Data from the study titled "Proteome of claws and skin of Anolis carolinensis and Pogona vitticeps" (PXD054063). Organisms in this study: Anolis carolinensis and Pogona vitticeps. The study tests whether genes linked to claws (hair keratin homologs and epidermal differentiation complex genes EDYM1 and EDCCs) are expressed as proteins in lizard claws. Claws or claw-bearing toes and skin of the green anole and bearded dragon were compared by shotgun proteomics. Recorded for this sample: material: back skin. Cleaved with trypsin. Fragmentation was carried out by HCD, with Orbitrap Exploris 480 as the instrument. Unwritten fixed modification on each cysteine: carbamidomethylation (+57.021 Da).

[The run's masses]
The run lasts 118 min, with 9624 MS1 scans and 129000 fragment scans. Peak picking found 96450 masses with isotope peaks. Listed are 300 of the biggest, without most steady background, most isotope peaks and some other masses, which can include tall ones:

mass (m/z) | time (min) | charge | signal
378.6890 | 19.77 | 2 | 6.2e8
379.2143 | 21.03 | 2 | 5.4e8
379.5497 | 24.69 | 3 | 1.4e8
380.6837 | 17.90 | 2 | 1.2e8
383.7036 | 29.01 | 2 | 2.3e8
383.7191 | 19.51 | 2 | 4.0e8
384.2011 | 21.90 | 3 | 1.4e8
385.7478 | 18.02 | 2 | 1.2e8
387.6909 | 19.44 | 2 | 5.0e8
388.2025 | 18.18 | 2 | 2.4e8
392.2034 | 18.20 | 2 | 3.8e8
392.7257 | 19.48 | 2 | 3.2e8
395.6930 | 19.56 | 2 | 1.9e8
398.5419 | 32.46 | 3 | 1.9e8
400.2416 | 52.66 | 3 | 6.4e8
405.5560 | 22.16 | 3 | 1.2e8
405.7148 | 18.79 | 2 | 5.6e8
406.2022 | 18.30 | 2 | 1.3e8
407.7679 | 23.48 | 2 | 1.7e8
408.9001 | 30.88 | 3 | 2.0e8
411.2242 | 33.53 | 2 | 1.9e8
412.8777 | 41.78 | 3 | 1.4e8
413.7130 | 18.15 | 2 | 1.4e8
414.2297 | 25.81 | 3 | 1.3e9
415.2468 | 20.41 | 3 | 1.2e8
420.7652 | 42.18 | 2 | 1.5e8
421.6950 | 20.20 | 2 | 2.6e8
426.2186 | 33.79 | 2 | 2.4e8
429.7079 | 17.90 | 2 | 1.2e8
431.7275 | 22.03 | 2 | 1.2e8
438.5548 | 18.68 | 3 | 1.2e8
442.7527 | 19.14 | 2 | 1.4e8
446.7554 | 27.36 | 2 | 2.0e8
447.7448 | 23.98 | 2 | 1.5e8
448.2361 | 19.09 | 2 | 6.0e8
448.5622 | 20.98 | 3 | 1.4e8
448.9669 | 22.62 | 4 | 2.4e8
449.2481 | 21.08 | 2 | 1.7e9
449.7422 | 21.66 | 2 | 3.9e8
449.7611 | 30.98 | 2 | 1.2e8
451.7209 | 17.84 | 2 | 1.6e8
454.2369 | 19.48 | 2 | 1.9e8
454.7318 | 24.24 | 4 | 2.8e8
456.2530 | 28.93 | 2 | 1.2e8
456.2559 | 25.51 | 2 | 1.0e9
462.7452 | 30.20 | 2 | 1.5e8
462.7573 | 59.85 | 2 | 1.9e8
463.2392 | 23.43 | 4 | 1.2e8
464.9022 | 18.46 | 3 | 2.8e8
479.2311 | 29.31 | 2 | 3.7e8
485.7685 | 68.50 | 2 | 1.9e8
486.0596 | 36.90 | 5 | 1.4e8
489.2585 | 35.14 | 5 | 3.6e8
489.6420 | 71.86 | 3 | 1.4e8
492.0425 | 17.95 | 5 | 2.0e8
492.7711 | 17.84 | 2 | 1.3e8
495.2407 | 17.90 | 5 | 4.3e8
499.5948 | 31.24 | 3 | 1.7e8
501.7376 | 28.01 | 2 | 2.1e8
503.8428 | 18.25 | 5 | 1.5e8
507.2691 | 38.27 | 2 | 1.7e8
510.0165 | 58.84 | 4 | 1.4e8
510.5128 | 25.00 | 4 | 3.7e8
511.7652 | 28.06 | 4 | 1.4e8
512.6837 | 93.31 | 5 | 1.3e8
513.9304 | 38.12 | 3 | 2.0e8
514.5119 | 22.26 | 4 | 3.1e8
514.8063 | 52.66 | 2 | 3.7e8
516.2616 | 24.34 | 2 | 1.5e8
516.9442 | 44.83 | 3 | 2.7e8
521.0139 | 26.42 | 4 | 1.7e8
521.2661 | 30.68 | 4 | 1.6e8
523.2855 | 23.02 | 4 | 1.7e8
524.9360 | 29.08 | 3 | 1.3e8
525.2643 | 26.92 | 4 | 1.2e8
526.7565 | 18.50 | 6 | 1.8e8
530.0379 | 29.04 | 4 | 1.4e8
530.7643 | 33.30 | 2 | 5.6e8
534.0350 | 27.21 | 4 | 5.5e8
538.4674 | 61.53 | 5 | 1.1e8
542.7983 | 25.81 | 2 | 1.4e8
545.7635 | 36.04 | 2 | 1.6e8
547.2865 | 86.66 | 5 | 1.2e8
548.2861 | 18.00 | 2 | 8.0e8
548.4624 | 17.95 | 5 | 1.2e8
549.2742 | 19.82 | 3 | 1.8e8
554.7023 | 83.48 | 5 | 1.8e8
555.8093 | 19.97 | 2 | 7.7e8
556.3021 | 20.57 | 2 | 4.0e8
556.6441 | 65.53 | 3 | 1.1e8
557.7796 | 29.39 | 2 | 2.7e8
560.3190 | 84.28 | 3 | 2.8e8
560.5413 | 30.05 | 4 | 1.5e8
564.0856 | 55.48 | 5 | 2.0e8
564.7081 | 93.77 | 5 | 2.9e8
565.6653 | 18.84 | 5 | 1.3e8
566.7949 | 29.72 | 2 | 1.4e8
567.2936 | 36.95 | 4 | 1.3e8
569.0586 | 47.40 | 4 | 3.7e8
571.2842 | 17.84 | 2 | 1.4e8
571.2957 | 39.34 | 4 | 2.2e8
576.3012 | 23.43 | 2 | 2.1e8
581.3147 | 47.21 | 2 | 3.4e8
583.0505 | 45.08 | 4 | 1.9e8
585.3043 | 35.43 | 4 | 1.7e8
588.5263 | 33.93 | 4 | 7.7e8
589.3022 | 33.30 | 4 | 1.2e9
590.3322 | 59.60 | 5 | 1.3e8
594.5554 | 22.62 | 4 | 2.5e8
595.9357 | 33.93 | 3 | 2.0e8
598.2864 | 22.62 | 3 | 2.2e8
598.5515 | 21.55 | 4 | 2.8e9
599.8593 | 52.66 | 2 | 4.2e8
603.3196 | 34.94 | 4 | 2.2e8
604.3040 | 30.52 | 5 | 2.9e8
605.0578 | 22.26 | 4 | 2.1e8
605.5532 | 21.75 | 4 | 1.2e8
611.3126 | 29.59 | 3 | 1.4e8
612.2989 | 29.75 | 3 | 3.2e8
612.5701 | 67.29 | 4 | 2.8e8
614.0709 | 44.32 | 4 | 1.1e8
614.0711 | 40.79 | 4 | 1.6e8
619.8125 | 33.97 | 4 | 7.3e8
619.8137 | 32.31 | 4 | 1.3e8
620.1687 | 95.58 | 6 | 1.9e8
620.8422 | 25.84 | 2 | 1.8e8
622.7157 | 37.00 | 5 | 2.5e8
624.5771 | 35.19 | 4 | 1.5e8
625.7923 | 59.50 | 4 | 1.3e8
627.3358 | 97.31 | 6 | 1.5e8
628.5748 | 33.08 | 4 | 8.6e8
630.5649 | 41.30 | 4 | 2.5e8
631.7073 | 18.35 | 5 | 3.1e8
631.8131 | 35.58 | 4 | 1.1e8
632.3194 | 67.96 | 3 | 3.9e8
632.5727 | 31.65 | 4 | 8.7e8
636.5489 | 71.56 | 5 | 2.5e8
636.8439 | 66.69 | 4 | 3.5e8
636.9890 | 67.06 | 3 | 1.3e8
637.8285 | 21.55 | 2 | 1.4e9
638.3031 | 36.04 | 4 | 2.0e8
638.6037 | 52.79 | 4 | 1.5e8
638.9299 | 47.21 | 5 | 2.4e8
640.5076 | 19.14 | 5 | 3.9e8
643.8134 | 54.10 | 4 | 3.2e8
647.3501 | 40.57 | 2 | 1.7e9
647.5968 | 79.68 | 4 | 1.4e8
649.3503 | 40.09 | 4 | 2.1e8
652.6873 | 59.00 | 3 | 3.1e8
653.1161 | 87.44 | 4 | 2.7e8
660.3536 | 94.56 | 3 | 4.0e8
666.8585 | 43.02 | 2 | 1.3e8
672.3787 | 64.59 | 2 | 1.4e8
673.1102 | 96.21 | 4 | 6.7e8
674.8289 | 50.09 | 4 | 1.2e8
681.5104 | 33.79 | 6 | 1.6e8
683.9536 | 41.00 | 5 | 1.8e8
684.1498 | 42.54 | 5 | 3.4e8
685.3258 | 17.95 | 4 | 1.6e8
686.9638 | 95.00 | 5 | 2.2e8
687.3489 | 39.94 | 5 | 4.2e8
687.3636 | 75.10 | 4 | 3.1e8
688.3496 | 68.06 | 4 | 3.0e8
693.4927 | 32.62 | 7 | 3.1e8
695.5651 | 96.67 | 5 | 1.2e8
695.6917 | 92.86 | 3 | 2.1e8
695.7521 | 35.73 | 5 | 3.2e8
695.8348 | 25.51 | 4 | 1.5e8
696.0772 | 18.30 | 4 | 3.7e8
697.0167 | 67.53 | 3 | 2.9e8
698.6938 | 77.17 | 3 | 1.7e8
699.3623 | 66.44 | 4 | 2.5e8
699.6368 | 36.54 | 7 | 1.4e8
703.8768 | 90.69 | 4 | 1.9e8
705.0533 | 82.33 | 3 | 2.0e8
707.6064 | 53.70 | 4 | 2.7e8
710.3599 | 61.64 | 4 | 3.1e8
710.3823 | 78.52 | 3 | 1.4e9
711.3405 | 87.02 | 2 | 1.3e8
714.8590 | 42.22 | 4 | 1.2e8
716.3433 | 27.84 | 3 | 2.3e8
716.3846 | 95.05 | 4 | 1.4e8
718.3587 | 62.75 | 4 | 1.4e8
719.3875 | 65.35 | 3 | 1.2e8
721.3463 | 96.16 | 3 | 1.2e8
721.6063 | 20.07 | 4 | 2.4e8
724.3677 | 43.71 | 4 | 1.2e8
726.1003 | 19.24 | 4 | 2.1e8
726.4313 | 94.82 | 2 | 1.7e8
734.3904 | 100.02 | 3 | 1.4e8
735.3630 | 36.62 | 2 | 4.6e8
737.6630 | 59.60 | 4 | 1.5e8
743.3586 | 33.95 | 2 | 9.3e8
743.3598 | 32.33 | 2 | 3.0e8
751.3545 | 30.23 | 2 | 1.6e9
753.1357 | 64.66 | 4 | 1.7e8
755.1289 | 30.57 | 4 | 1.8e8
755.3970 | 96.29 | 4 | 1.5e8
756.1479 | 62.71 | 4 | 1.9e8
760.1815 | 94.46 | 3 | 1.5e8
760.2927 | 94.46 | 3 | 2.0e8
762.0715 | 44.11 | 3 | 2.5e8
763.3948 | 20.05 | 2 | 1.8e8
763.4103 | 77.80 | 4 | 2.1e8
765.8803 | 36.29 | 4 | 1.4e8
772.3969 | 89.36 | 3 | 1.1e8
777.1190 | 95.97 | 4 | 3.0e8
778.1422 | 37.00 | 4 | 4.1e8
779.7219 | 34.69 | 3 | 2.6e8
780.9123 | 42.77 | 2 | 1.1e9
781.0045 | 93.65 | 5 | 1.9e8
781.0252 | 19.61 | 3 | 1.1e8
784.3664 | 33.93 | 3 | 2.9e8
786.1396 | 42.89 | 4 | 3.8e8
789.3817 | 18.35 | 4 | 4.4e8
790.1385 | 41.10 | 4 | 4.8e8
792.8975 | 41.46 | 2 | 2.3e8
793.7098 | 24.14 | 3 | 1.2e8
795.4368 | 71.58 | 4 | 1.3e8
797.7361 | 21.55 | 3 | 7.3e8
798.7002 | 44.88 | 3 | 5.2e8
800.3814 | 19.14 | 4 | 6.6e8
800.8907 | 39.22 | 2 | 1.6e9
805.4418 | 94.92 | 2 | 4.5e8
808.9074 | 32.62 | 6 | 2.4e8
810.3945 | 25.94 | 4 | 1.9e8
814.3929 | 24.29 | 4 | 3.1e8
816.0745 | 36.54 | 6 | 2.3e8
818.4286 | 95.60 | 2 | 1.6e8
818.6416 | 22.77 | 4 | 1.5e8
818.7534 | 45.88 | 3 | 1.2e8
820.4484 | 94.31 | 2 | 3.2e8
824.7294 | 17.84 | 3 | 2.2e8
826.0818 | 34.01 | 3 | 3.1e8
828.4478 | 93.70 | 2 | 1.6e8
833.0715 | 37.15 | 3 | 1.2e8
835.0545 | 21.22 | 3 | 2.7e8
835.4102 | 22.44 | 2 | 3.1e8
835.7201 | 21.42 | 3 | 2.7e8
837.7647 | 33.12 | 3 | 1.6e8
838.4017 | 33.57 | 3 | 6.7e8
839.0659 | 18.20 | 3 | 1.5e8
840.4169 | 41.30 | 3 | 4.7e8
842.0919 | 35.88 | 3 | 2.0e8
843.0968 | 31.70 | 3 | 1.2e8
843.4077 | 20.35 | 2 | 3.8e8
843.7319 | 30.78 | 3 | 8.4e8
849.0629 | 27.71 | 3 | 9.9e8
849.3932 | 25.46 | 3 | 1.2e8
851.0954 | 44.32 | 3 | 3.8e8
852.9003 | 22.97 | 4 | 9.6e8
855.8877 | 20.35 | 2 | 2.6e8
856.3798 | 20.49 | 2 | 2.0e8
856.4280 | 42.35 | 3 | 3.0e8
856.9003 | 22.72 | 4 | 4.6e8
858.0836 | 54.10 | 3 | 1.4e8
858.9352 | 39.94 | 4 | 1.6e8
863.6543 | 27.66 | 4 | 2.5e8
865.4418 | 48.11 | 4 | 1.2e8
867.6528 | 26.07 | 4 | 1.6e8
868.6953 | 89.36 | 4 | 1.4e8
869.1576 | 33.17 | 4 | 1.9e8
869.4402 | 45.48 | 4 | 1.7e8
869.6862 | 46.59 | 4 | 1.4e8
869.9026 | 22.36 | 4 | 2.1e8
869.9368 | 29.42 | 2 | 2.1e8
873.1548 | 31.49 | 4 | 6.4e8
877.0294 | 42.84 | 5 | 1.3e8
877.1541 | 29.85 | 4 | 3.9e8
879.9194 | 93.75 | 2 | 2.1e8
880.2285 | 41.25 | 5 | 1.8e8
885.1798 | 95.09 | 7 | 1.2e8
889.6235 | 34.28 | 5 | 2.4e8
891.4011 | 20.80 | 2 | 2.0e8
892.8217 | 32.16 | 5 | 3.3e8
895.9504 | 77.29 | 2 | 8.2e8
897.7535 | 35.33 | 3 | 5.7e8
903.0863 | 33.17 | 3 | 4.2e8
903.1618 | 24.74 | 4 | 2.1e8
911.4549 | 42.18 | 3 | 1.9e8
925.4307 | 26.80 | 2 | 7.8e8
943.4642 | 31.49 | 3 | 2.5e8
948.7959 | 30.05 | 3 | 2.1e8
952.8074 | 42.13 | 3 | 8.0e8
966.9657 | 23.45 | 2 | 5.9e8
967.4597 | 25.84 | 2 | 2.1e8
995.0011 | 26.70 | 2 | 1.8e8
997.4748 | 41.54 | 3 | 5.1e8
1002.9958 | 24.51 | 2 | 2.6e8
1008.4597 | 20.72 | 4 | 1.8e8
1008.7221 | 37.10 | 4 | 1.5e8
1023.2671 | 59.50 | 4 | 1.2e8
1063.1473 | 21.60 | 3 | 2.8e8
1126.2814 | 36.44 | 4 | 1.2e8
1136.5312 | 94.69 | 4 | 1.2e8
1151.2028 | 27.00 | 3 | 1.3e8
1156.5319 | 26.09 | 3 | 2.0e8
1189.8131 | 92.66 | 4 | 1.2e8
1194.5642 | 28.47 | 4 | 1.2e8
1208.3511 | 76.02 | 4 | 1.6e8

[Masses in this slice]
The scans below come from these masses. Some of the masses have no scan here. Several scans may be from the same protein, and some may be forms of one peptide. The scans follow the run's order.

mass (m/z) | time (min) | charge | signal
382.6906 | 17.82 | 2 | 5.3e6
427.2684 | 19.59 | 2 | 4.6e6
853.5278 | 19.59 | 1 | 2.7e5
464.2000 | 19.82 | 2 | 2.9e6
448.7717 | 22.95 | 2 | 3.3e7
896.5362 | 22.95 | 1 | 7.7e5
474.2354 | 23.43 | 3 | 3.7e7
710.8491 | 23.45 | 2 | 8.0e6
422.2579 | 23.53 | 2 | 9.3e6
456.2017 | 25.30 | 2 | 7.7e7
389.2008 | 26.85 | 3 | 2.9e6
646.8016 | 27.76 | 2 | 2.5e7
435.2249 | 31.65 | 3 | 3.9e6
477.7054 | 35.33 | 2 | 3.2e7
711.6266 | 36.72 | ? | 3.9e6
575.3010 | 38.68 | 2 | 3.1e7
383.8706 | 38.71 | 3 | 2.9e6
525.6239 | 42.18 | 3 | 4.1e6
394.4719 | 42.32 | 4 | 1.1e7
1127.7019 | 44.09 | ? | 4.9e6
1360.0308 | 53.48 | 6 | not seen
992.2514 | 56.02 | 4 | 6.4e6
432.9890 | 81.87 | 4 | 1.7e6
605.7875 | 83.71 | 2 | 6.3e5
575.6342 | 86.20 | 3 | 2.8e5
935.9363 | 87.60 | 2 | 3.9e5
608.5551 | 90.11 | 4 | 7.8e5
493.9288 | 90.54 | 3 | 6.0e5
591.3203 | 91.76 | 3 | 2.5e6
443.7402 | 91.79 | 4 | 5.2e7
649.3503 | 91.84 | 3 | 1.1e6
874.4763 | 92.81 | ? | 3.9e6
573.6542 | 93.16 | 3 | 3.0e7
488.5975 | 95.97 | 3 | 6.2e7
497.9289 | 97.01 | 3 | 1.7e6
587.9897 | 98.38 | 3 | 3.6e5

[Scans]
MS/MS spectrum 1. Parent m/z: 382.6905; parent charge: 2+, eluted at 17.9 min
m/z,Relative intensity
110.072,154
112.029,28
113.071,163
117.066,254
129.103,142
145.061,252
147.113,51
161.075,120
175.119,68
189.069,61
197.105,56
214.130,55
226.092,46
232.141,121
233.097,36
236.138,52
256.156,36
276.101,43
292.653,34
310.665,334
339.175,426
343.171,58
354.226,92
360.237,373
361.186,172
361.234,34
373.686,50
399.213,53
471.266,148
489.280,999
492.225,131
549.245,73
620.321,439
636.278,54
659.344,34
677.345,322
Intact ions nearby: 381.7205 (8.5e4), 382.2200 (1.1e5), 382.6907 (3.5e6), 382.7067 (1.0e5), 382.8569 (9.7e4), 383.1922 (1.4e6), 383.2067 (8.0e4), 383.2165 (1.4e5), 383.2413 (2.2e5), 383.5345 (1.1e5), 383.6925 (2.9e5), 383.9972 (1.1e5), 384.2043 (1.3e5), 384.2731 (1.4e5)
Annotation: y1 147.113, y3 360.237, y4 489.280, y5 620.321, y5++ 310.665, y6 677.345, y6++ 339.175, b2 145.061, b3 276.101, y1-H2O 129.103, y4-H2O 471.266, y4-H2O++ 236.138, a2 117.066, prec-H2O++ 373.686, int GM-CO 161.075, int GM 189.069, int GR 214.130, int EGR 343.171
First choice: SGMEGRK [85%]
Protein: Troponin I, fast skeletal muscle (TNNI2, A0ABM5F8N1)

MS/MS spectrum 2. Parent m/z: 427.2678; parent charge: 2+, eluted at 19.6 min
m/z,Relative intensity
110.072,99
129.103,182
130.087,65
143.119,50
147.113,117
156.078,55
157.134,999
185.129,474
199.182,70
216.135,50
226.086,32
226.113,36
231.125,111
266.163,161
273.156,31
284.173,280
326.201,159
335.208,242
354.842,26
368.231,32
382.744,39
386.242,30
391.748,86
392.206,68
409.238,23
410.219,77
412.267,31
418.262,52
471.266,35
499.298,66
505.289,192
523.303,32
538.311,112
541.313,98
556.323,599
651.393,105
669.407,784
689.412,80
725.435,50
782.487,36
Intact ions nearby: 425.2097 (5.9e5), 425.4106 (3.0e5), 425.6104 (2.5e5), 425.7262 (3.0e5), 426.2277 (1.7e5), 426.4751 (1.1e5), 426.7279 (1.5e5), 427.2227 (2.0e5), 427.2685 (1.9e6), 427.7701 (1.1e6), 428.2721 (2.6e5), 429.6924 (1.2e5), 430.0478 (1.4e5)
Annotation: y1 147.113, y2 284.173, y3 412.267, y4 499.298, y5 556.323, y6 669.407, y6++ 335.208, y7 782.487, y7++ 391.748, b2 185.129, y1-H2O 129.103, y1-NH3 130.087, y2-H2O 266.163, y5-H2O 538.311, y6-H2O 651.393, y6-H2O++ 326.201, y7-H2O++ 382.744, b7-H2O 689.412, a2 157.134, prec-H2O++ 418.262, int SK 216.135, int GSK 273.156, int LGSK 386.242, int GSKH 410.219, immonium H 110.072
First choice: ALLGSKHK [99%]
Protein: Troponin I, fast skeletal muscle (TNNI2, A0ABM5F8N1)

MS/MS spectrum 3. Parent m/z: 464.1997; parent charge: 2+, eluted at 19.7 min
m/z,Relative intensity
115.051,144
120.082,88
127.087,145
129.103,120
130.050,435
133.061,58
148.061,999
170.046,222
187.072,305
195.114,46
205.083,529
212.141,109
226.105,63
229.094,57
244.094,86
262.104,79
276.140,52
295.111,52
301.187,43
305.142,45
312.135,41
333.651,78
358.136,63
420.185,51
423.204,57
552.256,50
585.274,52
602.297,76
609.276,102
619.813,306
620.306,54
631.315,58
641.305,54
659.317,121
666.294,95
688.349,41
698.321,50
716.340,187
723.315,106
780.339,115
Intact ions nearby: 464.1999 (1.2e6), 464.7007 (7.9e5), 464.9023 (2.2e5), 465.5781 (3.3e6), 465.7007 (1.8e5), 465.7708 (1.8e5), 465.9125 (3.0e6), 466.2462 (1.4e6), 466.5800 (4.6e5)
Annotation: y1 148.061, y2 205.083, y3 262.104, b2 276.140, b3 423.204, b4 552.256, b5 609.276, b5++ 305.142, b6 666.294, b6++ 333.651, b7 723.315, b8 780.339, y1-H2O 130.050, y2-H2O 187.072, y3-H2O 244.094, y5-H2O 358.136, b2-CH4SO 212.141, b6-CH4SO 602.297, b7-CH4SO 659.317, b8-CH4SO 716.340, int GG 115.051, int GGGG 229.094, int M(ox)F 295.111, immonium F 120.082
First choice: KM(ox)FEGGGGE [99%]
Protein: Troponin I, fast skeletal muscle (TNNI2, A0ABM5F8N1)

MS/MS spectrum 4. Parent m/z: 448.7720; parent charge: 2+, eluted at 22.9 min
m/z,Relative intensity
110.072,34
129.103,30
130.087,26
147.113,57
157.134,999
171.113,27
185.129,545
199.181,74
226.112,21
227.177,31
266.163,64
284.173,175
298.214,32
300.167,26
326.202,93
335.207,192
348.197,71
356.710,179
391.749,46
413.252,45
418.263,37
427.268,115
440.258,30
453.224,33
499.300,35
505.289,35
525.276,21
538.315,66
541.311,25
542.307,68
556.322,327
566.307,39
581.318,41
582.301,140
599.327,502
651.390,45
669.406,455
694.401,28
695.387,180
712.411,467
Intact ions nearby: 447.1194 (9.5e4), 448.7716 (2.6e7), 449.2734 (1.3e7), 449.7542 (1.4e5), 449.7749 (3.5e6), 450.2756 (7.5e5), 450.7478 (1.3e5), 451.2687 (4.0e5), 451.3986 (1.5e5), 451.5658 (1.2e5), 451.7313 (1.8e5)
Relative to scan 2, this peptide measures about 43.01 Da heavier. Shared peaks include scan 2's b2, y1 and y2. Moved by the same mass, divided by the ion's charge: that scan's y4 to 542.307, y5 to 599.327, y6 to 712.411, y6++ to 356.710, y7++ to 413.252.
Annotation: y1 147.113, y2 284.173, y4 542.307, y5 599.327, y5++ 300.167, y6 712.411, y6++ 356.710, y7++ 413.252, b2 185.129, b3 298.214, y1-H2O 129.103, y1-NH3 130.087, y2-H2O 266.163, y4-NH3 525.276, y5-H2O 581.318, y5-NH3 582.301, y6-H2O 694.401, y6-NH3 695.387, y6-NH3++ 348.197, a2 157.134, prec-NH3++ 440.258, int LG 171.113, int LL-CO 199.181, int LL 227.177, int GSK(carb)H 453.224, immonium H 110.072
First choice: ALLGSK(carb)HK [90%]
Protein: Troponin I, fast skeletal muscle (TNNI2, A0ABM5F8N1)

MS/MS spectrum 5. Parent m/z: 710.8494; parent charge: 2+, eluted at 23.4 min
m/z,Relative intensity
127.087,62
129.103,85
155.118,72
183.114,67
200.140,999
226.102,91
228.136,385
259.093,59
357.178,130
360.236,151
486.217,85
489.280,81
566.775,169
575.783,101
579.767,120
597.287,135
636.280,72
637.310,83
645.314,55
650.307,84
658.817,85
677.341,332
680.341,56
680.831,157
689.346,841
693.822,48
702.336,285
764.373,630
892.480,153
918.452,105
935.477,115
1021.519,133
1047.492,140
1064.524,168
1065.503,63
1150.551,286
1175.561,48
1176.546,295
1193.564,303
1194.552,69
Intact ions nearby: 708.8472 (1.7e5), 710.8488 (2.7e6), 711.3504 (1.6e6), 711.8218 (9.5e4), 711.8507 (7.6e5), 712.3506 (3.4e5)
Relative to scan 1, this peptide measures about 656.32 Da heavier. Shared peaks include that scan's y3, y4 and y6.
Annotation: y3 360.236, y4 489.280, y6 677.341, y7 764.373, y8 935.477, y9 1064.524, y10 1193.564, y10++ 597.287, b2 228.136, b3 357.178, b4 486.217, y1-H2O 129.103, y8-NH3 918.452, y9-NH3 1047.492, y10-H2O 1175.561, y10-NH3 1176.546, y11-NH3++ 645.314, a2 200.140, prec-NH3++ 702.336, int EE 259.093
First choice: NIEEK(carb)SGMEGRK [90%]
Protein: Troponin I, fast skeletal muscle (TNNI2, A0ABM5F8N1)

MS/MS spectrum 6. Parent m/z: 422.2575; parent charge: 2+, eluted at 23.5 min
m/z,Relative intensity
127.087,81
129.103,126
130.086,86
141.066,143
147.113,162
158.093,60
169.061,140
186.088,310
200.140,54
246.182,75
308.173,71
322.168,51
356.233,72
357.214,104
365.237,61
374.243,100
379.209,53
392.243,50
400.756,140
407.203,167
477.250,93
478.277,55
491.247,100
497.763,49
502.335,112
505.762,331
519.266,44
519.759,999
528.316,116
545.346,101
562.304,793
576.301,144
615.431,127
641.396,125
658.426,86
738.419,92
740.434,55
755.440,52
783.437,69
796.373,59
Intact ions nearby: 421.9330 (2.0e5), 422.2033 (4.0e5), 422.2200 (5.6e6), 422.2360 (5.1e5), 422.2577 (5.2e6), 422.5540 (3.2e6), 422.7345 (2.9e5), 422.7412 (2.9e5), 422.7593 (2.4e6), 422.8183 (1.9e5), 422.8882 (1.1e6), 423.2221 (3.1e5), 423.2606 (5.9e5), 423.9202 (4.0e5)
Annotation: y1 147.113, y2 246.182, y3 374.243, y4 545.346, y5 658.426, b2 186.088, y1-H2O 129.103, y1-NH3 130.086, y3-H2O 356.233, y3-NH3 357.214, y4-NH3 528.316, y5-NH3 641.396, y6-NH3 755.440, b2-NH3 169.061, a2 158.093
First choice: ANLK(carb)QVK [90%]
Protein: Troponin I, fast skeletal muscle (TNNI2, A0ABM5F8N1)

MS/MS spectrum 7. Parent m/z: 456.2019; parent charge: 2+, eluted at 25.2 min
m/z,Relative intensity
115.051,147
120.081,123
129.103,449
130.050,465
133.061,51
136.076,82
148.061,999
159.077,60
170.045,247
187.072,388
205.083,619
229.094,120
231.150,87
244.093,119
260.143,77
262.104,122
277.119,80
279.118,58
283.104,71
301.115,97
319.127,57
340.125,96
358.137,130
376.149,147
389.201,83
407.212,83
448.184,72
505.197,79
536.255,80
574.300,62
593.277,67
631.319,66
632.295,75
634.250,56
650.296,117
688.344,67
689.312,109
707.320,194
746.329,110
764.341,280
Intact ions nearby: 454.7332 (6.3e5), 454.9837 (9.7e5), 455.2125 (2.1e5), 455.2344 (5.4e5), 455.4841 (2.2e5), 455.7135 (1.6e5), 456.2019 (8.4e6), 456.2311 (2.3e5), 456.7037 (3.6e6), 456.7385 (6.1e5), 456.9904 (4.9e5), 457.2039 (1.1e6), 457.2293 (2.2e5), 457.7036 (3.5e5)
Relative to scan 3, this peptide measures about 16.00 Da lighter. Shared peaks include scan 3's y1, y2 and y3. Moved by the same mass: scan 3's b2 to 260.143, b3 to 407.212, b4 to 536.255, b5 to 593.277, b6 to 650.296.
Annotation: y1 148.061, y2 205.083, y3 262.104, y4 319.127, y5 376.149, b2 260.143, b3 407.212, b4 536.255, b5 593.277, b6 650.296, b7 707.320, b8 764.341, y1-H2O 130.050, y2-H2O 187.072, y3-H2O 244.093, y4-H2O 301.115, y5-H2O 358.137, y7-H2O 634.250, b3-H2O 389.201, b7-H2O 689.312, b8-H2O 746.329, int GG 115.051, int GGGG 229.094, int FE 277.119, int MF 279.118, immonium F 120.081
First choice: KMFEGGGGE [99%]
Protein: Troponin I, fast skeletal muscle (TNNI2, A0ABM5F8N1)

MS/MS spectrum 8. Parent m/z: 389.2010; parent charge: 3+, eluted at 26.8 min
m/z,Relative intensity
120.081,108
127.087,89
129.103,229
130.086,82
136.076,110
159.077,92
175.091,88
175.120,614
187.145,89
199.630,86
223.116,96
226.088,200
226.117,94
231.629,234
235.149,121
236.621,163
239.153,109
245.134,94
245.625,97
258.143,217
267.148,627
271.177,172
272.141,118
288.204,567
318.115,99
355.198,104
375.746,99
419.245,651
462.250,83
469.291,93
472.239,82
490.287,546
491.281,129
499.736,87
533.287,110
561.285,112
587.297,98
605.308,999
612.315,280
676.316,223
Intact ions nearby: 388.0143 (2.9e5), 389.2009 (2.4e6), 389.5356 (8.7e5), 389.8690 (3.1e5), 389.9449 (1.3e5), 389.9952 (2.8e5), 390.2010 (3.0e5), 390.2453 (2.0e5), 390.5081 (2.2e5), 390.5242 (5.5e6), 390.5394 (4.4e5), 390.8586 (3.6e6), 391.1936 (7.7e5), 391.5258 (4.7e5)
Annotation: y1 175.120, y2 288.204, y3 419.245, y4 490.287, y5 605.308, b4++ 245.625, b5 561.285, b6 676.316, y2-NH3 271.177, y5-H2O 587.297, b2-NH3 239.153, b4-H2O 472.239, b4-H2O++ 236.621, b5-H2O++ 272.141, b6-CH4SO 612.315, a5 533.287, int SA 159.077, int ML 245.134, int DAM 318.115
First choice: VRM(ox)SADAMLR [99%]
Protein: Troponin I, fast skeletal muscle (TNNI2, A0ABM5F8N1)

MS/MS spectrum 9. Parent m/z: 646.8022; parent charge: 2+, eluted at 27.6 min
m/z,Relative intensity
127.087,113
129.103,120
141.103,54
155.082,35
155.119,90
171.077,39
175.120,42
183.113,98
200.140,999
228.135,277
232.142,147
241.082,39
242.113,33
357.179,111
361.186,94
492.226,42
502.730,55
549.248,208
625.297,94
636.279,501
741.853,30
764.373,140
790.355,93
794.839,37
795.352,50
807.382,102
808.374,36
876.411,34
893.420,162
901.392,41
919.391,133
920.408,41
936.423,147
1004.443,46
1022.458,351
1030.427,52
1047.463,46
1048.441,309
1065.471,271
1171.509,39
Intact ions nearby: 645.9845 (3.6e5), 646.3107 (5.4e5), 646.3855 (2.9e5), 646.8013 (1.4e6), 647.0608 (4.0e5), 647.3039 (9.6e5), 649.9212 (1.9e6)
Against scan 5, the neutral mass is about 128.09 Da lighter. Recurring here: scan 5's b2 and b3. Moved by the same mass: that scan's y3 to 232.142 (y2 here), y4 to 361.186 (y3 here), y6 to 549.248 (y5 here), y7 to 636.279 (y6 here), y8 to 807.382 (y7 here).
Annotation: y1 175.120, y2 232.142, y3 361.186, y4 492.226, y5 549.248, y6 636.279, y7 807.382, y8 936.423, y9 1065.471, b2 228.135, b3 357.179, y7-NH3 790.355, y8-NH3 919.391, y9-H2O 1047.463, y9-NH3 1048.441, a2 200.140
First choice: NIEEK(carb)SGMEGR [90%]
Protein: Troponin I, fast skeletal muscle (TNNI2, A0ABM5F8N1)

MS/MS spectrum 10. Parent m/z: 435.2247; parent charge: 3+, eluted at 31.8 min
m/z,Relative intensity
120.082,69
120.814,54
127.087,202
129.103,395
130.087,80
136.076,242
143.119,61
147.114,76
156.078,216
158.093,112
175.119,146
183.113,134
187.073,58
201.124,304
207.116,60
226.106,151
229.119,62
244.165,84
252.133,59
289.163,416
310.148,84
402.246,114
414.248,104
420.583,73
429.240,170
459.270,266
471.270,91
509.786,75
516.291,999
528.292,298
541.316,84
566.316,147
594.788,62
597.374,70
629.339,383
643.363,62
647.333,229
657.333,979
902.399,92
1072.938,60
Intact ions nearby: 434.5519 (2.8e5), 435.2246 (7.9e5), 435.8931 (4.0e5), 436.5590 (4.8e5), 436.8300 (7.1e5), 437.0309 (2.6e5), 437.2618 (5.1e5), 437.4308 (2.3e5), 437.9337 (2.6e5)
Annotation: nothing assigned
First choice: unidentified

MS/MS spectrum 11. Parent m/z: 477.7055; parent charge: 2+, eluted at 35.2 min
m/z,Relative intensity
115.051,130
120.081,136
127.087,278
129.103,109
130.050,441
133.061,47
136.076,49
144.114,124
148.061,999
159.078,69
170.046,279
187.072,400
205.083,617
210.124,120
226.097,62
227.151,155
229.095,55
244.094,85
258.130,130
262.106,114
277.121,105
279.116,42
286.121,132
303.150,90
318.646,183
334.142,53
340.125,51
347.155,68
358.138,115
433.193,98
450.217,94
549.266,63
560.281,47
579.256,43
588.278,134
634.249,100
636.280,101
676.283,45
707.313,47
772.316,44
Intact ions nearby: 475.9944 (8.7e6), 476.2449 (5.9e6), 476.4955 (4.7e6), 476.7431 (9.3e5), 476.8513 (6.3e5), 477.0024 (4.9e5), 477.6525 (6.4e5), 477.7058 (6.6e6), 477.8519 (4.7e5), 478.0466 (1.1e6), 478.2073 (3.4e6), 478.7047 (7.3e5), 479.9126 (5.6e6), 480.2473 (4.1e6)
Against scan 7, this peptide measures about 43.01 Da heavier. The peaks in common include scan 7's y1, y2 and y3. Shifted by that mass: scan 7's b2 to 303.150, b3 to 450.217, b4 to 579.256, b5 to 636.280.
Annotation: y1 148.061, y2 205.083, y3 262.106, b2 303.150, b3 450.217, b4 579.256, b5 636.280, b5++ 318.646, b6++ 347.155, y1-H2O 130.050, y2-H2O 187.072, y3-H2O 244.094, y5-H2O 358.138, y7-H2O 634.249, b2-NH3 286.121, b3-NH3 433.193, b6-NH3 676.283, a1 144.114, int GG 115.051, int GGGG 229.095, int FE 277.121, int MF 279.116, int FEG 334.142, immonium F 120.081
First choice: (carb)-KMFEGGGGE [65%] / K(carb)MFEGGGGE [15%]
Protein: Troponin I, fast skeletal muscle (TNNI2, A0ABM5F8N1)

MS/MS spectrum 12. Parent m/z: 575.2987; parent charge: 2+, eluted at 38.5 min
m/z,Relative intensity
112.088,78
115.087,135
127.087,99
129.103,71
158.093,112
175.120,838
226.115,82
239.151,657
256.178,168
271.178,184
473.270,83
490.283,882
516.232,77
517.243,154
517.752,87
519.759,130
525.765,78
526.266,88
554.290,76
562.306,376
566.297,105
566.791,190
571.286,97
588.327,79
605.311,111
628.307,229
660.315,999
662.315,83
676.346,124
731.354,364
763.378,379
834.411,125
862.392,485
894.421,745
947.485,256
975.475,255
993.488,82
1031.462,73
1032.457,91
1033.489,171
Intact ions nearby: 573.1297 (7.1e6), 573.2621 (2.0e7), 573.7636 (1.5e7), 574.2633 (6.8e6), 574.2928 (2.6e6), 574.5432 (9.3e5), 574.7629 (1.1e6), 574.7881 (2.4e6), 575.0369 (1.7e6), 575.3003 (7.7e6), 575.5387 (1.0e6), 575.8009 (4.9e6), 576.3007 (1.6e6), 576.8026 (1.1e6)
Compared with scan 8, this peptide measures about 16.00 Da lighter. Shared peaks include that scan's y1, y4 and y5. Moved by the same mass: scan 8's b6 to 660.315.
Annotation: y1 175.120, y4 490.283, y5 605.311, y6 676.346, y7 763.378, y8 894.421, y9++ 525.765, b2 256.178, b6 660.315, b7 731.354, b8 862.392, b9 975.475, y1-NH3 158.093, y2-NH3 271.178, y9-NH3 1033.489, b2-NH3 239.151, a9 947.485, prec-H2O++ 566.297, prec-NH3++ 566.791, immonium R-NH3 112.088, y9++ M+1 526.266
First choice: VRMSADAMLR [99%]
Protein: Troponin I, fast skeletal muscle (TNNI2, A0ABM5F8N1)

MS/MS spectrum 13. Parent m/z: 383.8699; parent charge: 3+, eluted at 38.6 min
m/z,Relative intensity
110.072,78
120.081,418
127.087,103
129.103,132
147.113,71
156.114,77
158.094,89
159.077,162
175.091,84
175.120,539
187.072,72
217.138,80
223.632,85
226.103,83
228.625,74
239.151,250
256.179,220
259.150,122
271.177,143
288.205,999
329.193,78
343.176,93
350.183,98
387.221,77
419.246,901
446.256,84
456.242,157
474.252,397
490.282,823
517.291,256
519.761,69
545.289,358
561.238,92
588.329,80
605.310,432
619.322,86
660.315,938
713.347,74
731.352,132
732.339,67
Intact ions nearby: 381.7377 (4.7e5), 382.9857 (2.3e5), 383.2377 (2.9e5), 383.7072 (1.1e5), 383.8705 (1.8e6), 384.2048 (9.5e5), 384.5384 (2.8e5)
The same neutral mass as scan 12, at another charge and at about the same time. Recurring here: scan 12's b2, b6, b7, y1, y4 and y5.
Annotation: y1 175.120, y2 288.205, y3 419.246, y4 490.282, y5 605.310, b2 256.179, b3 387.221, b4 474.252, b5 545.289, b6 660.315, b7 731.352, y1-NH3 158.094, y2-NH3 271.177, b2-NH3 239.151, b2-NH3++ 120.081, b4-H2O 456.242, b4-H2O++ 228.625, b7-H2O 713.347, a4 446.256, a5 517.291, int SA 159.077, int AD 187.072
First choice: VRMSADAMLR [99%]
Protein: Troponin I, fast skeletal muscle (TNNI2, A0ABM5F8N1)

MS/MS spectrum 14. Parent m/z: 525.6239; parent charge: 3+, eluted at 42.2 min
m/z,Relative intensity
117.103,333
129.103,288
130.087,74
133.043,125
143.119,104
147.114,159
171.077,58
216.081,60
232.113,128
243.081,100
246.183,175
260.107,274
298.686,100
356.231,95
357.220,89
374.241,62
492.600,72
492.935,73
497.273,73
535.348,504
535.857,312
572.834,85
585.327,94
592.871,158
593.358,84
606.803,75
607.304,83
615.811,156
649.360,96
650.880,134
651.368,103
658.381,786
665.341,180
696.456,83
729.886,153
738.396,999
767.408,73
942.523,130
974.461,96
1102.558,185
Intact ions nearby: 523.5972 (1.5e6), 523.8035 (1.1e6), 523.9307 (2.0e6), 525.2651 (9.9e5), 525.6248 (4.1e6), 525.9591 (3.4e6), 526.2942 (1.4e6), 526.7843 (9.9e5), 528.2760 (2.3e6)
Relative to scan 6, the neutral mass is about 731.35 Da heavier. Shared peaks include that scan's y1, y2 and y3.
Annotation: y1 147.114, y2 246.183, y3 374.241, y9++ 535.348, y11++ 658.381, y12++ 738.396, y12+++ 492.600, b2 260.107, b11++ 665.341, y1-H2O 129.103, y1-NH3 130.087, y3-H2O 356.231, y12-NH3++ 729.886, a2 232.113, immonium C(cam) 133.043, y12+++ M+1 492.935
First choice: VCMDLRANLKQVK [99%]
Protein: Troponin I, fast skeletal muscle (TNNI2, A0ABM5F8N1)

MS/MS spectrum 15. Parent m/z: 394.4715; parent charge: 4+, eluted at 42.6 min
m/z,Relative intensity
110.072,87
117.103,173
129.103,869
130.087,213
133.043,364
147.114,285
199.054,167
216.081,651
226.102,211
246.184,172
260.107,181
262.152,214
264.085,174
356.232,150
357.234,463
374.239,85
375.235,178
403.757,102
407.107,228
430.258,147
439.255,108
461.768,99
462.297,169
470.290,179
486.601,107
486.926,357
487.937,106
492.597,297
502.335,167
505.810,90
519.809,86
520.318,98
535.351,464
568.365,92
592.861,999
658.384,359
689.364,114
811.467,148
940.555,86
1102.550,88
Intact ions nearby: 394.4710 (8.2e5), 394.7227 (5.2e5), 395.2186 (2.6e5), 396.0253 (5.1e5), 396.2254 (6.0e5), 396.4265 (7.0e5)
Same neutral mass as scan 14, in a different charge state and at about the same time. Shared peaks include scan 14's b2, y1, y2, y3, y9++, y11++ and y12+++.
Annotation: y1 147.114, y2 246.184, y3 374.239, y4 502.335, y9++ 535.351, y9+++ 357.234, y10++ 592.861, y11++ 658.384, y11+++ 439.255, y12+++ 492.597, b2 260.107, y1-H2O 129.103, y1-NH3 130.087, y3-H2O 356.232, y8-NH3++ 470.290, int CMD 407.107, immonium C(cam) 133.043
First choice: VCMDLRANLKQVK [99%]
Protein: Troponin I, fast skeletal muscle (TNNI2, A0ABM5F8N1)

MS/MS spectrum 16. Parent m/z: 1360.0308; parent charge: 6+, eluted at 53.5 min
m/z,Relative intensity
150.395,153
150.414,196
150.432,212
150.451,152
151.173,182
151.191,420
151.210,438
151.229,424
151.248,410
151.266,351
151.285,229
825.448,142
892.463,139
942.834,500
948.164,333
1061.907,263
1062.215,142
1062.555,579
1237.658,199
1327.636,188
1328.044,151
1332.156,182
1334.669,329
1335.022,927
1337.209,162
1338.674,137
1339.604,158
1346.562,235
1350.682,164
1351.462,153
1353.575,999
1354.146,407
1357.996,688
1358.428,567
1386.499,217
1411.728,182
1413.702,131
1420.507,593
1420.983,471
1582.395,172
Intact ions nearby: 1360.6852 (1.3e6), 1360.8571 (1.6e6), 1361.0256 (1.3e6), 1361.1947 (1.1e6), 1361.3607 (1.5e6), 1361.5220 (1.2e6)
Annotation: nothing assigned
First choice: unidentified

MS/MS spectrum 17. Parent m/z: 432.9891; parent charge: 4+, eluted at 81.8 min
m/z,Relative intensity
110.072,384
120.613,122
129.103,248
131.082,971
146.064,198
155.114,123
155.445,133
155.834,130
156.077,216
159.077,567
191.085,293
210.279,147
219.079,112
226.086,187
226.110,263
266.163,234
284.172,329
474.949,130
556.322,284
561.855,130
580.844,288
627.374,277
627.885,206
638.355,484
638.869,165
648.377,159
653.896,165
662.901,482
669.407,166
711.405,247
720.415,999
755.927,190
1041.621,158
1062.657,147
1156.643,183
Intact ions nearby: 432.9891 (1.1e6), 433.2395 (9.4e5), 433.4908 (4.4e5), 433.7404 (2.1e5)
Compared with scan 2, the neutral mass is about 875.41 Da heavier. Recurring here: scan 2's y2, y5 and y6.
Annotation: y2 284.172, y5 556.322, y6 669.407, y10++ 561.855, y11++ 627.374, y12++ 662.901, y13++ 720.415, y14++ 755.927, b2 219.079, y1-H2O 129.103, y2-H2O 266.163, y12-H2O++ 653.896, y13-H2O++ 711.405, a2 191.085, int SA-CO 131.082, int SA 159.077, immonium H 110.072
First choice: MSADAMLRALLGSKHK [99%]
Protein: Troponin I, fast skeletal muscle (TNNI2, A0ABM5F8N1)

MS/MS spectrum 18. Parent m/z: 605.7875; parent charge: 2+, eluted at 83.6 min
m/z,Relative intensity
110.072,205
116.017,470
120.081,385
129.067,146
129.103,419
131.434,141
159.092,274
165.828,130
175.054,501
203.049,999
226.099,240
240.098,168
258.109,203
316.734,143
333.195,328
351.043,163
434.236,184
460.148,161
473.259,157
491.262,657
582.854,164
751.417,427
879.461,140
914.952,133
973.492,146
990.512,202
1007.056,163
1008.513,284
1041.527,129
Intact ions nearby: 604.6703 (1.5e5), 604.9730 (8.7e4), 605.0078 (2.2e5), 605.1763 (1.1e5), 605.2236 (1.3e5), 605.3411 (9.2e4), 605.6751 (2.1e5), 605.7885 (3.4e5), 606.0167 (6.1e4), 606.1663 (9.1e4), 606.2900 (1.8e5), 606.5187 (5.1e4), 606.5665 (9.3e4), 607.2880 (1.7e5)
Annotation: y2 333.195, y3 434.236, y4 491.262, y6 751.417, y7 879.461, y8 1008.513, b1 203.049, b3 460.148, y1-H2O 129.103, y4-H2O 473.259, y8-H2O 990.512, a1 175.054, int EQ-H2O 240.098, int EQ 258.109, immonium F 120.081, immonium W 159.092
First choice: (ac)-CEQFLGTWK [99%]
Protein: Fatty acid-binding protein, adipocyte-like (LOC110075876, A0ABM5GBZ5)

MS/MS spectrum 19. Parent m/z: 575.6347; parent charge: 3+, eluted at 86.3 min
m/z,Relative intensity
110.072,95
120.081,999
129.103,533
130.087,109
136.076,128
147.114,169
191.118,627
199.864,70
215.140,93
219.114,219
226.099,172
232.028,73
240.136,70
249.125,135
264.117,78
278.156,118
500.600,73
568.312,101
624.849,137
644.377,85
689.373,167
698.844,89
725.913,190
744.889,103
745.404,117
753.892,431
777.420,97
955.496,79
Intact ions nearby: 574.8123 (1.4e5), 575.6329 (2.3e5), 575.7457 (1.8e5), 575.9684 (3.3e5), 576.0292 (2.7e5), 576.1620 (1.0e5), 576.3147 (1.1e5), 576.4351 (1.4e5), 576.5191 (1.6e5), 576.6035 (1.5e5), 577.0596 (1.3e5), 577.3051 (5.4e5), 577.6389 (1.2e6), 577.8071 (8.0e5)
Annotation: y1 147.114, y2 278.156, y9++ 568.312, y10++ 624.849, y11++ 689.373, y12++ 753.892, b2 219.114, y1-H2O 129.103, y1-NH3 130.087, y12-H2O++ 744.889, a2 191.118, immonium F 120.081
First choice: AFEELGRQIQQFMK [90%]
Protein: Heat shock 70 kDa protein 4 (HSPA4, A0A6J0UM87)

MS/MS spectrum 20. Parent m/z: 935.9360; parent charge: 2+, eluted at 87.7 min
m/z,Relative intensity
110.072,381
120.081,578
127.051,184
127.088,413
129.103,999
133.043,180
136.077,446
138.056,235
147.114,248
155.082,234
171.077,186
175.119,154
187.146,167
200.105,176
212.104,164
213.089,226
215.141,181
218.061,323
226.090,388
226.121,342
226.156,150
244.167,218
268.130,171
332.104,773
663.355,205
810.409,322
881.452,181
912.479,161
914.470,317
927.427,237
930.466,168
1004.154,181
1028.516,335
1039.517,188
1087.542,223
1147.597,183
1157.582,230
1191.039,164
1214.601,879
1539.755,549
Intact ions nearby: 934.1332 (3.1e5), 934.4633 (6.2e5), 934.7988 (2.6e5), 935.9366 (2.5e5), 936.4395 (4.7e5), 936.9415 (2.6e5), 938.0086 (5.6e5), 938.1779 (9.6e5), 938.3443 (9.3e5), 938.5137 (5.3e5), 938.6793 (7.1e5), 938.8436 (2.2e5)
Annotation: y1 147.114, y2 244.167, y6 663.355, y7 810.409, y8 881.452, y9 1028.516, y10 1157.582, y11 1214.601, y14 1539.755, b2 218.061, b3 332.104, y1-H2O 129.103, y2-H2O 226.156, a1 133.043, prec-NH3++ 927.427, int NP 212.104, int PD 213.089, int QP 226.121, immonium F 120.081
First choice: CGNPDIGEFAFFSGQPK [90%]
Protein: Collagenase 3 (LOC110089066, A0A6J0V3J8)

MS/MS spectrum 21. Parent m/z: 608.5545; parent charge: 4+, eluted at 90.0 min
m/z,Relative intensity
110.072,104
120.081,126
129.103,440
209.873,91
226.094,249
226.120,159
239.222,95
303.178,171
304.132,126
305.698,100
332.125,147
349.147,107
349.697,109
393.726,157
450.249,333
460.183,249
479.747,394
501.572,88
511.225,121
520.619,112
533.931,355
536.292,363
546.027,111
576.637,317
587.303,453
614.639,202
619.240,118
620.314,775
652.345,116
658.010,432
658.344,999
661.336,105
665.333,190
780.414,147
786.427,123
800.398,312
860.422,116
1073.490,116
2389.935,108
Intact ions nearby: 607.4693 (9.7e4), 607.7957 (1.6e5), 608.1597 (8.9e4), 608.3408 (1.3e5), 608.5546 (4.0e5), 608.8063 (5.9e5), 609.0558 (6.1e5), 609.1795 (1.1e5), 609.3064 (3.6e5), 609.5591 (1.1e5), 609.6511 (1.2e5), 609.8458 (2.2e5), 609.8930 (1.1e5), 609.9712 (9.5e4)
Annotation: nothing assigned
First choice: unidentified

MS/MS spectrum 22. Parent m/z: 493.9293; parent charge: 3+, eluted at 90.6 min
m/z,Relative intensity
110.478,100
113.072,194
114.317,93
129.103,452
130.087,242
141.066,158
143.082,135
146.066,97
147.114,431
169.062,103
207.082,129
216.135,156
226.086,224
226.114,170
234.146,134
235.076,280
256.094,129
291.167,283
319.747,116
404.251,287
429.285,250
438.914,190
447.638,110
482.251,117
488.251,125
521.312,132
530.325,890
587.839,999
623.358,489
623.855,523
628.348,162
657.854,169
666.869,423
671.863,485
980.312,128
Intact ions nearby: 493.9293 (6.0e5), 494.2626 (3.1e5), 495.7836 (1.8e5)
Annotation: y1 147.114, y2 234.146, y3 291.167, y4 404.251, y8++ 429.285, y10++ 530.325, y11++ 587.839, y12++ 623.358, y13++ 666.869, b2 235.076, y1-H2O 129.103, y1-NH3 130.087, y2-H2O 216.135, y10-H2O++ 521.312, a2 207.082, prec-NH3+++ 488.251, y12++ M+1 623.855
First choice: M(ox)SADAMLRALLGSK [99%]
Protein: Troponin I, fast skeletal muscle (TNNI2, A0ABM5F8N1)

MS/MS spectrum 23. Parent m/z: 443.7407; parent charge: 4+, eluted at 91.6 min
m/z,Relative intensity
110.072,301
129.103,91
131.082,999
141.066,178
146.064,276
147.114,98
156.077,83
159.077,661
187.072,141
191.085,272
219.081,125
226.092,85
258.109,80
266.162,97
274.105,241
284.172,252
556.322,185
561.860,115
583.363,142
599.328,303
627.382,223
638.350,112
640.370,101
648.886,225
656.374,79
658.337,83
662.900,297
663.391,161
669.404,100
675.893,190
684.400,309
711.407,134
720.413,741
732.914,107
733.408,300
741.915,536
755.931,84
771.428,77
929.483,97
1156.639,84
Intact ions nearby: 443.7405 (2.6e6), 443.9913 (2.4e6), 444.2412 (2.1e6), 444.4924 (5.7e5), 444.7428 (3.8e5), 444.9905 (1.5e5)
Compared with scan 17, this peptide measures about 43.01 Da heavier. Recurring here: that scan's y2, y5, y6, y10++, y11++, y12++, y13++ and y14++.
Annotation: y1 147.114, y2 284.172, y5 556.322, y6 669.404, y10++ 561.860, y11++ 627.382, y12++ 662.900, y13++ 720.413, y14++ 755.931, y1-H2O 129.103, y2-H2O 266.162, y13-H2O++ 711.407, int ADA 258.109, int SAD 274.105, immonium H 110.072
First choice: (carb)-MSADAMLRALLGSKHK [50%]
Protein: Troponin I, fast skeletal muscle (TNNI2, A0ABM5F8N1), if the peptide is right

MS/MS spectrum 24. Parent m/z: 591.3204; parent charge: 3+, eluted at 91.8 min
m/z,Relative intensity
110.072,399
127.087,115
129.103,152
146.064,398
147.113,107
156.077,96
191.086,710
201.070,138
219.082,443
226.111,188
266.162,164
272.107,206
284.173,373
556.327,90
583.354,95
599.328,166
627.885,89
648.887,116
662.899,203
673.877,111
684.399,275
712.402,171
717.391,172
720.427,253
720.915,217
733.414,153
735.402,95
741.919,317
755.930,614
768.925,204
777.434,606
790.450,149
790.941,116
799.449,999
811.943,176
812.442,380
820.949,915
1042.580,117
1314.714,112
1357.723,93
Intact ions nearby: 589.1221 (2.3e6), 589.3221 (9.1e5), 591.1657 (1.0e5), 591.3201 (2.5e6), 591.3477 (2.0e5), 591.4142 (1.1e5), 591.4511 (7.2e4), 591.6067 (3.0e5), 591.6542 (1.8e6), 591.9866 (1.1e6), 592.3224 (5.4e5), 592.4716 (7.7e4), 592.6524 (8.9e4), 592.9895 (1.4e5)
Relative to scan 17, this peptide measures about 43.01 Da heavier. Shared peaks include scan 17's b2 and y2. Moved by the same mass, divided by the ion's charge: that scan's y5 to 599.328, y10++ to 583.354, y11++ to 648.887, y12++ to 684.399, y13++ to 741.919.
Annotation: y1 147.113, y2 284.173, y5 599.328, y6 712.402, y10++ 583.354, y11++ 648.887, y12++ 684.399, y13++ 741.919, y14++ 777.434, y15++ 820.949, b2 219.082, y1-H2O 129.103, y2-H2O 266.162, y13-NH3++ 733.414, y14-NH3++ 768.925, y15-H2O++ 811.943, y15-NH3++ 812.442, b2-H2O 201.070, b3-H2O 272.107, a2 191.086, immonium H 110.072
First choice: MSADAMLRALLGSK(carb)HK [85%]
Protein: Troponin I, fast skeletal muscle (TNNI2, A0ABM5F8N1)

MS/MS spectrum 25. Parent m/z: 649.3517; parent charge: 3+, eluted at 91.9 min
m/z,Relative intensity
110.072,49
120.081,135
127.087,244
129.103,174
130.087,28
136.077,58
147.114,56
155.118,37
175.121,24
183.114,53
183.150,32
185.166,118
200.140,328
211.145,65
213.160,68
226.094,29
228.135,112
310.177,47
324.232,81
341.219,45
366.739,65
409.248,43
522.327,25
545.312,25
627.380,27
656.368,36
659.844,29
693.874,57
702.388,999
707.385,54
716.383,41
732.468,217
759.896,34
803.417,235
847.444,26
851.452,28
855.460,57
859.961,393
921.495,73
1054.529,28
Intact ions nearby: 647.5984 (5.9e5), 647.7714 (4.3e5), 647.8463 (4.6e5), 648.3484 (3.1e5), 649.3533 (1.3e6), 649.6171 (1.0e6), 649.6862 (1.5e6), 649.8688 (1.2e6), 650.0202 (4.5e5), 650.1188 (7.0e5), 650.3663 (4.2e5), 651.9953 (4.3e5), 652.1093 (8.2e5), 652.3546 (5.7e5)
Annotation: y1 175.121, y4 545.312, y11++ 702.388, y12++ 759.896, y13++ 803.417, y14++ 859.961, b2 228.135, b3 341.219, y11-NH3++ 693.874, y14-NH3++ 851.452, a2 200.140, immonium Y 136.077
First choice: NLLSDPSYRELIEQLR [90%]
Protein: Stress-induced-phosphoprotein 1 (STIP1, A0ABM5F4K1)

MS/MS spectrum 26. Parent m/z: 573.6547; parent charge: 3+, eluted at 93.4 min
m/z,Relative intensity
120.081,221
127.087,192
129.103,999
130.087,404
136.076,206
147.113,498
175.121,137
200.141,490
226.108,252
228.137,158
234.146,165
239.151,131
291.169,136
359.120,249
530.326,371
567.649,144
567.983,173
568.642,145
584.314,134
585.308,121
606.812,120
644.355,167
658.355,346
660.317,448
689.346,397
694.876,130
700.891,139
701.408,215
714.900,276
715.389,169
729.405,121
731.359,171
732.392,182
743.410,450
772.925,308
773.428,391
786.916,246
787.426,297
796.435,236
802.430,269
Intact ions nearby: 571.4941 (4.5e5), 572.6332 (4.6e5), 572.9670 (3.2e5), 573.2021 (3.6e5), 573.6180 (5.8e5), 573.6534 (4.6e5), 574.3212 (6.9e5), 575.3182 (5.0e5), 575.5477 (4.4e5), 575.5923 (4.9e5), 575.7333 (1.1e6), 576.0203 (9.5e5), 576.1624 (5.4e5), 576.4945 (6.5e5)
Against scan 22, this peptide measures about 239.18 Da heavier. The peaks in common include scan 22's y1, y2, y3 and y10++.
Annotation: y1 147.113, y2 234.146, y3 291.169, y10++ 530.326, y14++ 732.392, b6 660.317, b7 731.359, b12++ 658.355, b13++ 714.900, b14++ 743.410, y1-H2O 129.103, y1-NH3 130.087, b2-NH3 239.151, b2-NH3++ 120.081, prec-H2O+++ 567.649, prec-NH3+++ 567.983
First choice: VRMSADAMLRALLGSK [90%]
Protein: Troponin I, fast skeletal muscle (TNNI2, A0ABM5F8N1)

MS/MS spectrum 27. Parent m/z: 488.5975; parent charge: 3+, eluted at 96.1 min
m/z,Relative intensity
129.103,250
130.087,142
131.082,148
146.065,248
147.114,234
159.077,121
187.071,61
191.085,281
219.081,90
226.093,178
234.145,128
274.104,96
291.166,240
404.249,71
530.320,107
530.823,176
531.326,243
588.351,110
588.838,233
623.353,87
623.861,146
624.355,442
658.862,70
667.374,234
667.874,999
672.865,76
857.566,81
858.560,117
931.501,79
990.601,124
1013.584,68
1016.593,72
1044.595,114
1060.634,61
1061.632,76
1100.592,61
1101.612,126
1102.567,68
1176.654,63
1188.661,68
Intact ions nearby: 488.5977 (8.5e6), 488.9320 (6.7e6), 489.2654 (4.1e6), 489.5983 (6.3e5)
Compared with scan 22, this peptide measures about 16.00 Da lighter. The peaks in common include scan 22's y1, y2, y3, y4, y10++ and y12++. Shifted by that mass: that scan's b2 to 219.081.
Annotation: y1 147.114, y2 234.145, y3 291.166, y4 404.249, y8 857.566, y10++ 530.320, y12++ 623.353, b2 219.081, y1-H2O 129.103, y1-NH3 130.087, a2 191.085, int SAD 274.104
First choice: MSADAMLRALLGSK [99%]
Protein: Troponin I, fast skeletal muscle (TNNI2, A0ABM5F8N1)

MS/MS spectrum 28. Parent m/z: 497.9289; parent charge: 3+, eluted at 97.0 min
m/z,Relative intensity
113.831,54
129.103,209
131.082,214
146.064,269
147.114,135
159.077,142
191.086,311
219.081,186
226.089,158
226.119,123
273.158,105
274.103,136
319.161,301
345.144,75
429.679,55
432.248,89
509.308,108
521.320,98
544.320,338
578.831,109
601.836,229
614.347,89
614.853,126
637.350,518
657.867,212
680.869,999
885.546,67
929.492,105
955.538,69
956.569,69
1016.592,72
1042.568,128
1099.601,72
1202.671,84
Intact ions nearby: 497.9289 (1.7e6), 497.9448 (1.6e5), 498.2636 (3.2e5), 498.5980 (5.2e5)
Against scan 27, this peptide measures about 27.99 Da heavier. Recurring here: scan 27's b2 and y1. Shifted by that mass, divided by the ion's charge: scan 27's y3 to 319.161, y4 to 432.248, y8 to 885.546, y10++ to 544.320, y12++ to 637.350.
Annotation: y1 147.114, y3 319.161, y4 432.248, y8 885.546, y9 1016.592, y10++ 544.320, y11 1202.671, y11++ 601.836, y12++ 637.350, y13++ 680.869, b2 219.081, y1-H2O 129.103, a2 191.086, int SA-CO 131.082, int SA 159.077, int SAD 274.103, int SADA 345.144
First choice: MSADAMLRALLGS(fo)K [85%]
Protein: Troponin I, fast skeletal muscle (TNNI2, A0ABM5F8N1)

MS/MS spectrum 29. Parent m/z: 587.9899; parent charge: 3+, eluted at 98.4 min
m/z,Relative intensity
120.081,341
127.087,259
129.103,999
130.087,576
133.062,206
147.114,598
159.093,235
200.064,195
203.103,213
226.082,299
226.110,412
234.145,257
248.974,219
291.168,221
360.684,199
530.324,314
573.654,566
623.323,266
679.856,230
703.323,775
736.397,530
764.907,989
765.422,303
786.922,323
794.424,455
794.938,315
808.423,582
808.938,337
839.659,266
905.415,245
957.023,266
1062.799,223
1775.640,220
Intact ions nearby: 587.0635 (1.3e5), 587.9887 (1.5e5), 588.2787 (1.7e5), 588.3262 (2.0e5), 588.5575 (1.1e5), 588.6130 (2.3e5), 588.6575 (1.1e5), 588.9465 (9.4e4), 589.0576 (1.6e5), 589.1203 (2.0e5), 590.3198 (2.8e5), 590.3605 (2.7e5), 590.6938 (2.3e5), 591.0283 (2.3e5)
Annotation: y1 147.114, y2 234.145, y3 291.168, y10++ 530.324, b6 703.323, b11++ 623.323, b12++ 679.856, b13++ 736.397, b14++ 764.907, b15++ 808.423, y1-H2O 129.103, y1-NH3 130.087
First choice: (carb)-VRMSADAMLRALLGSK [35%]
Protein: Troponin I, fast skeletal muscle (TNNI2, A0ABM5F8N1), if the peptide is right

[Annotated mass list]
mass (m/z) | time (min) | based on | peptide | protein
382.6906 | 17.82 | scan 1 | SGMEGRK | TNNI2
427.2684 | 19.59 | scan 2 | ALLGSKHK | TNNI2
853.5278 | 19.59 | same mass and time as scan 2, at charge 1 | ALLGSKHK | TNNI2
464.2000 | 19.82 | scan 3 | KM(ox)FEGGGGE | TNNI2
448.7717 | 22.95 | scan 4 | ALLGSK(carb)HK | TNNI2
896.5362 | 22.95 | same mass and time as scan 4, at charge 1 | ALLGSK(carb)HK | TNNI2
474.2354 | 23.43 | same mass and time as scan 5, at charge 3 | NIEEK(carb)SGMEGRK | TNNI2
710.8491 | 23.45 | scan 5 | NIEEK(carb)SGMEGRK | TNNI2
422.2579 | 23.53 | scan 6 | ANLK(carb)QVK | TNNI2
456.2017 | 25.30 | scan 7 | KMFEGGGGE | TNNI2
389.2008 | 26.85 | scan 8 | VRM(ox)SADAMLR | TNNI2
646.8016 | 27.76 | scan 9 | NIEEK(carb)SGMEGR | TNNI2
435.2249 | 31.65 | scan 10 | unassigned | -
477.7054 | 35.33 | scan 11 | (carb)-KMFEGGGGE (site uncertain) | TNNI2
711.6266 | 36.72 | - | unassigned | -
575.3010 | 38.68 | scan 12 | VRMSADAMLR | TNNI2
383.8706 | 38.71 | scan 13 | VRMSADAMLR | TNNI2
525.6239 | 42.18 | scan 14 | VCMDLRANLKQVK | TNNI2
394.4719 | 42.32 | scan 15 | VCMDLRANLKQVK | TNNI2
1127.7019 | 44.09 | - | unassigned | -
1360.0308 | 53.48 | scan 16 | unassigned | -
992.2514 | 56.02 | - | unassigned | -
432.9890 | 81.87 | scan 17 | MSADAMLRALLGSKHK | TNNI2
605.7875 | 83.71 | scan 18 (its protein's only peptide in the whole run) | (ac)-CEQFLGTWK | Fatty acid-binding protein, adipocyte-like (A0ABM5GBZ5) (rests on one peptide)
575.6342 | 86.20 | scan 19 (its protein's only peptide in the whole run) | AFEELGRQIQQFMK | HSPA4 (rests on one peptide)
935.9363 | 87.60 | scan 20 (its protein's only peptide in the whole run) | CGNPDIGEFAFFSGQPK | Collagenase 3 (A0A6J0V3J8) (rests on one peptide)
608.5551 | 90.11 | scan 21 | unassigned | -
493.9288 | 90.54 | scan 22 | M(ox)SADAMLRALLGSK | TNNI2
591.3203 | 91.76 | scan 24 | MSADAMLRALLGSK(carb)HK | TNNI2
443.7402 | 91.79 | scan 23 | (carb)-MSADAMLRALLGSKHK (uncertain) | TNNI2, if the peptide is right
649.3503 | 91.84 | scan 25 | NLLSDPSYRELIEQLR | STIP1
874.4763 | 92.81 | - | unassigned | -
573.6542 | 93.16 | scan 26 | VRMSADAMLRALLGSK | TNNI2
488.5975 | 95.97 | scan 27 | MSADAMLRALLGSK | TNNI2
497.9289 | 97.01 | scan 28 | MSADAMLRALLGS(fo)K | TNNI2
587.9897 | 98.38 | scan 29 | (carb)-VRMSADAMLRALLGSK (only a guess) | TNNI2, if the peptide is right

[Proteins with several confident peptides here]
- Scans 1, 2, 3, 4, 5, 6, 7, 8, 9, 11, 12, 13, 14, 15, 17, 22, 24, 26, 27 and 28: 11 peptides of Troponin I, fast skeletal muscle (TNNI2, A0ABM5F8N1). These scans cover residues 137-167 and 186-206 of its 206 residues. Scans 23 and 29 may belong here too.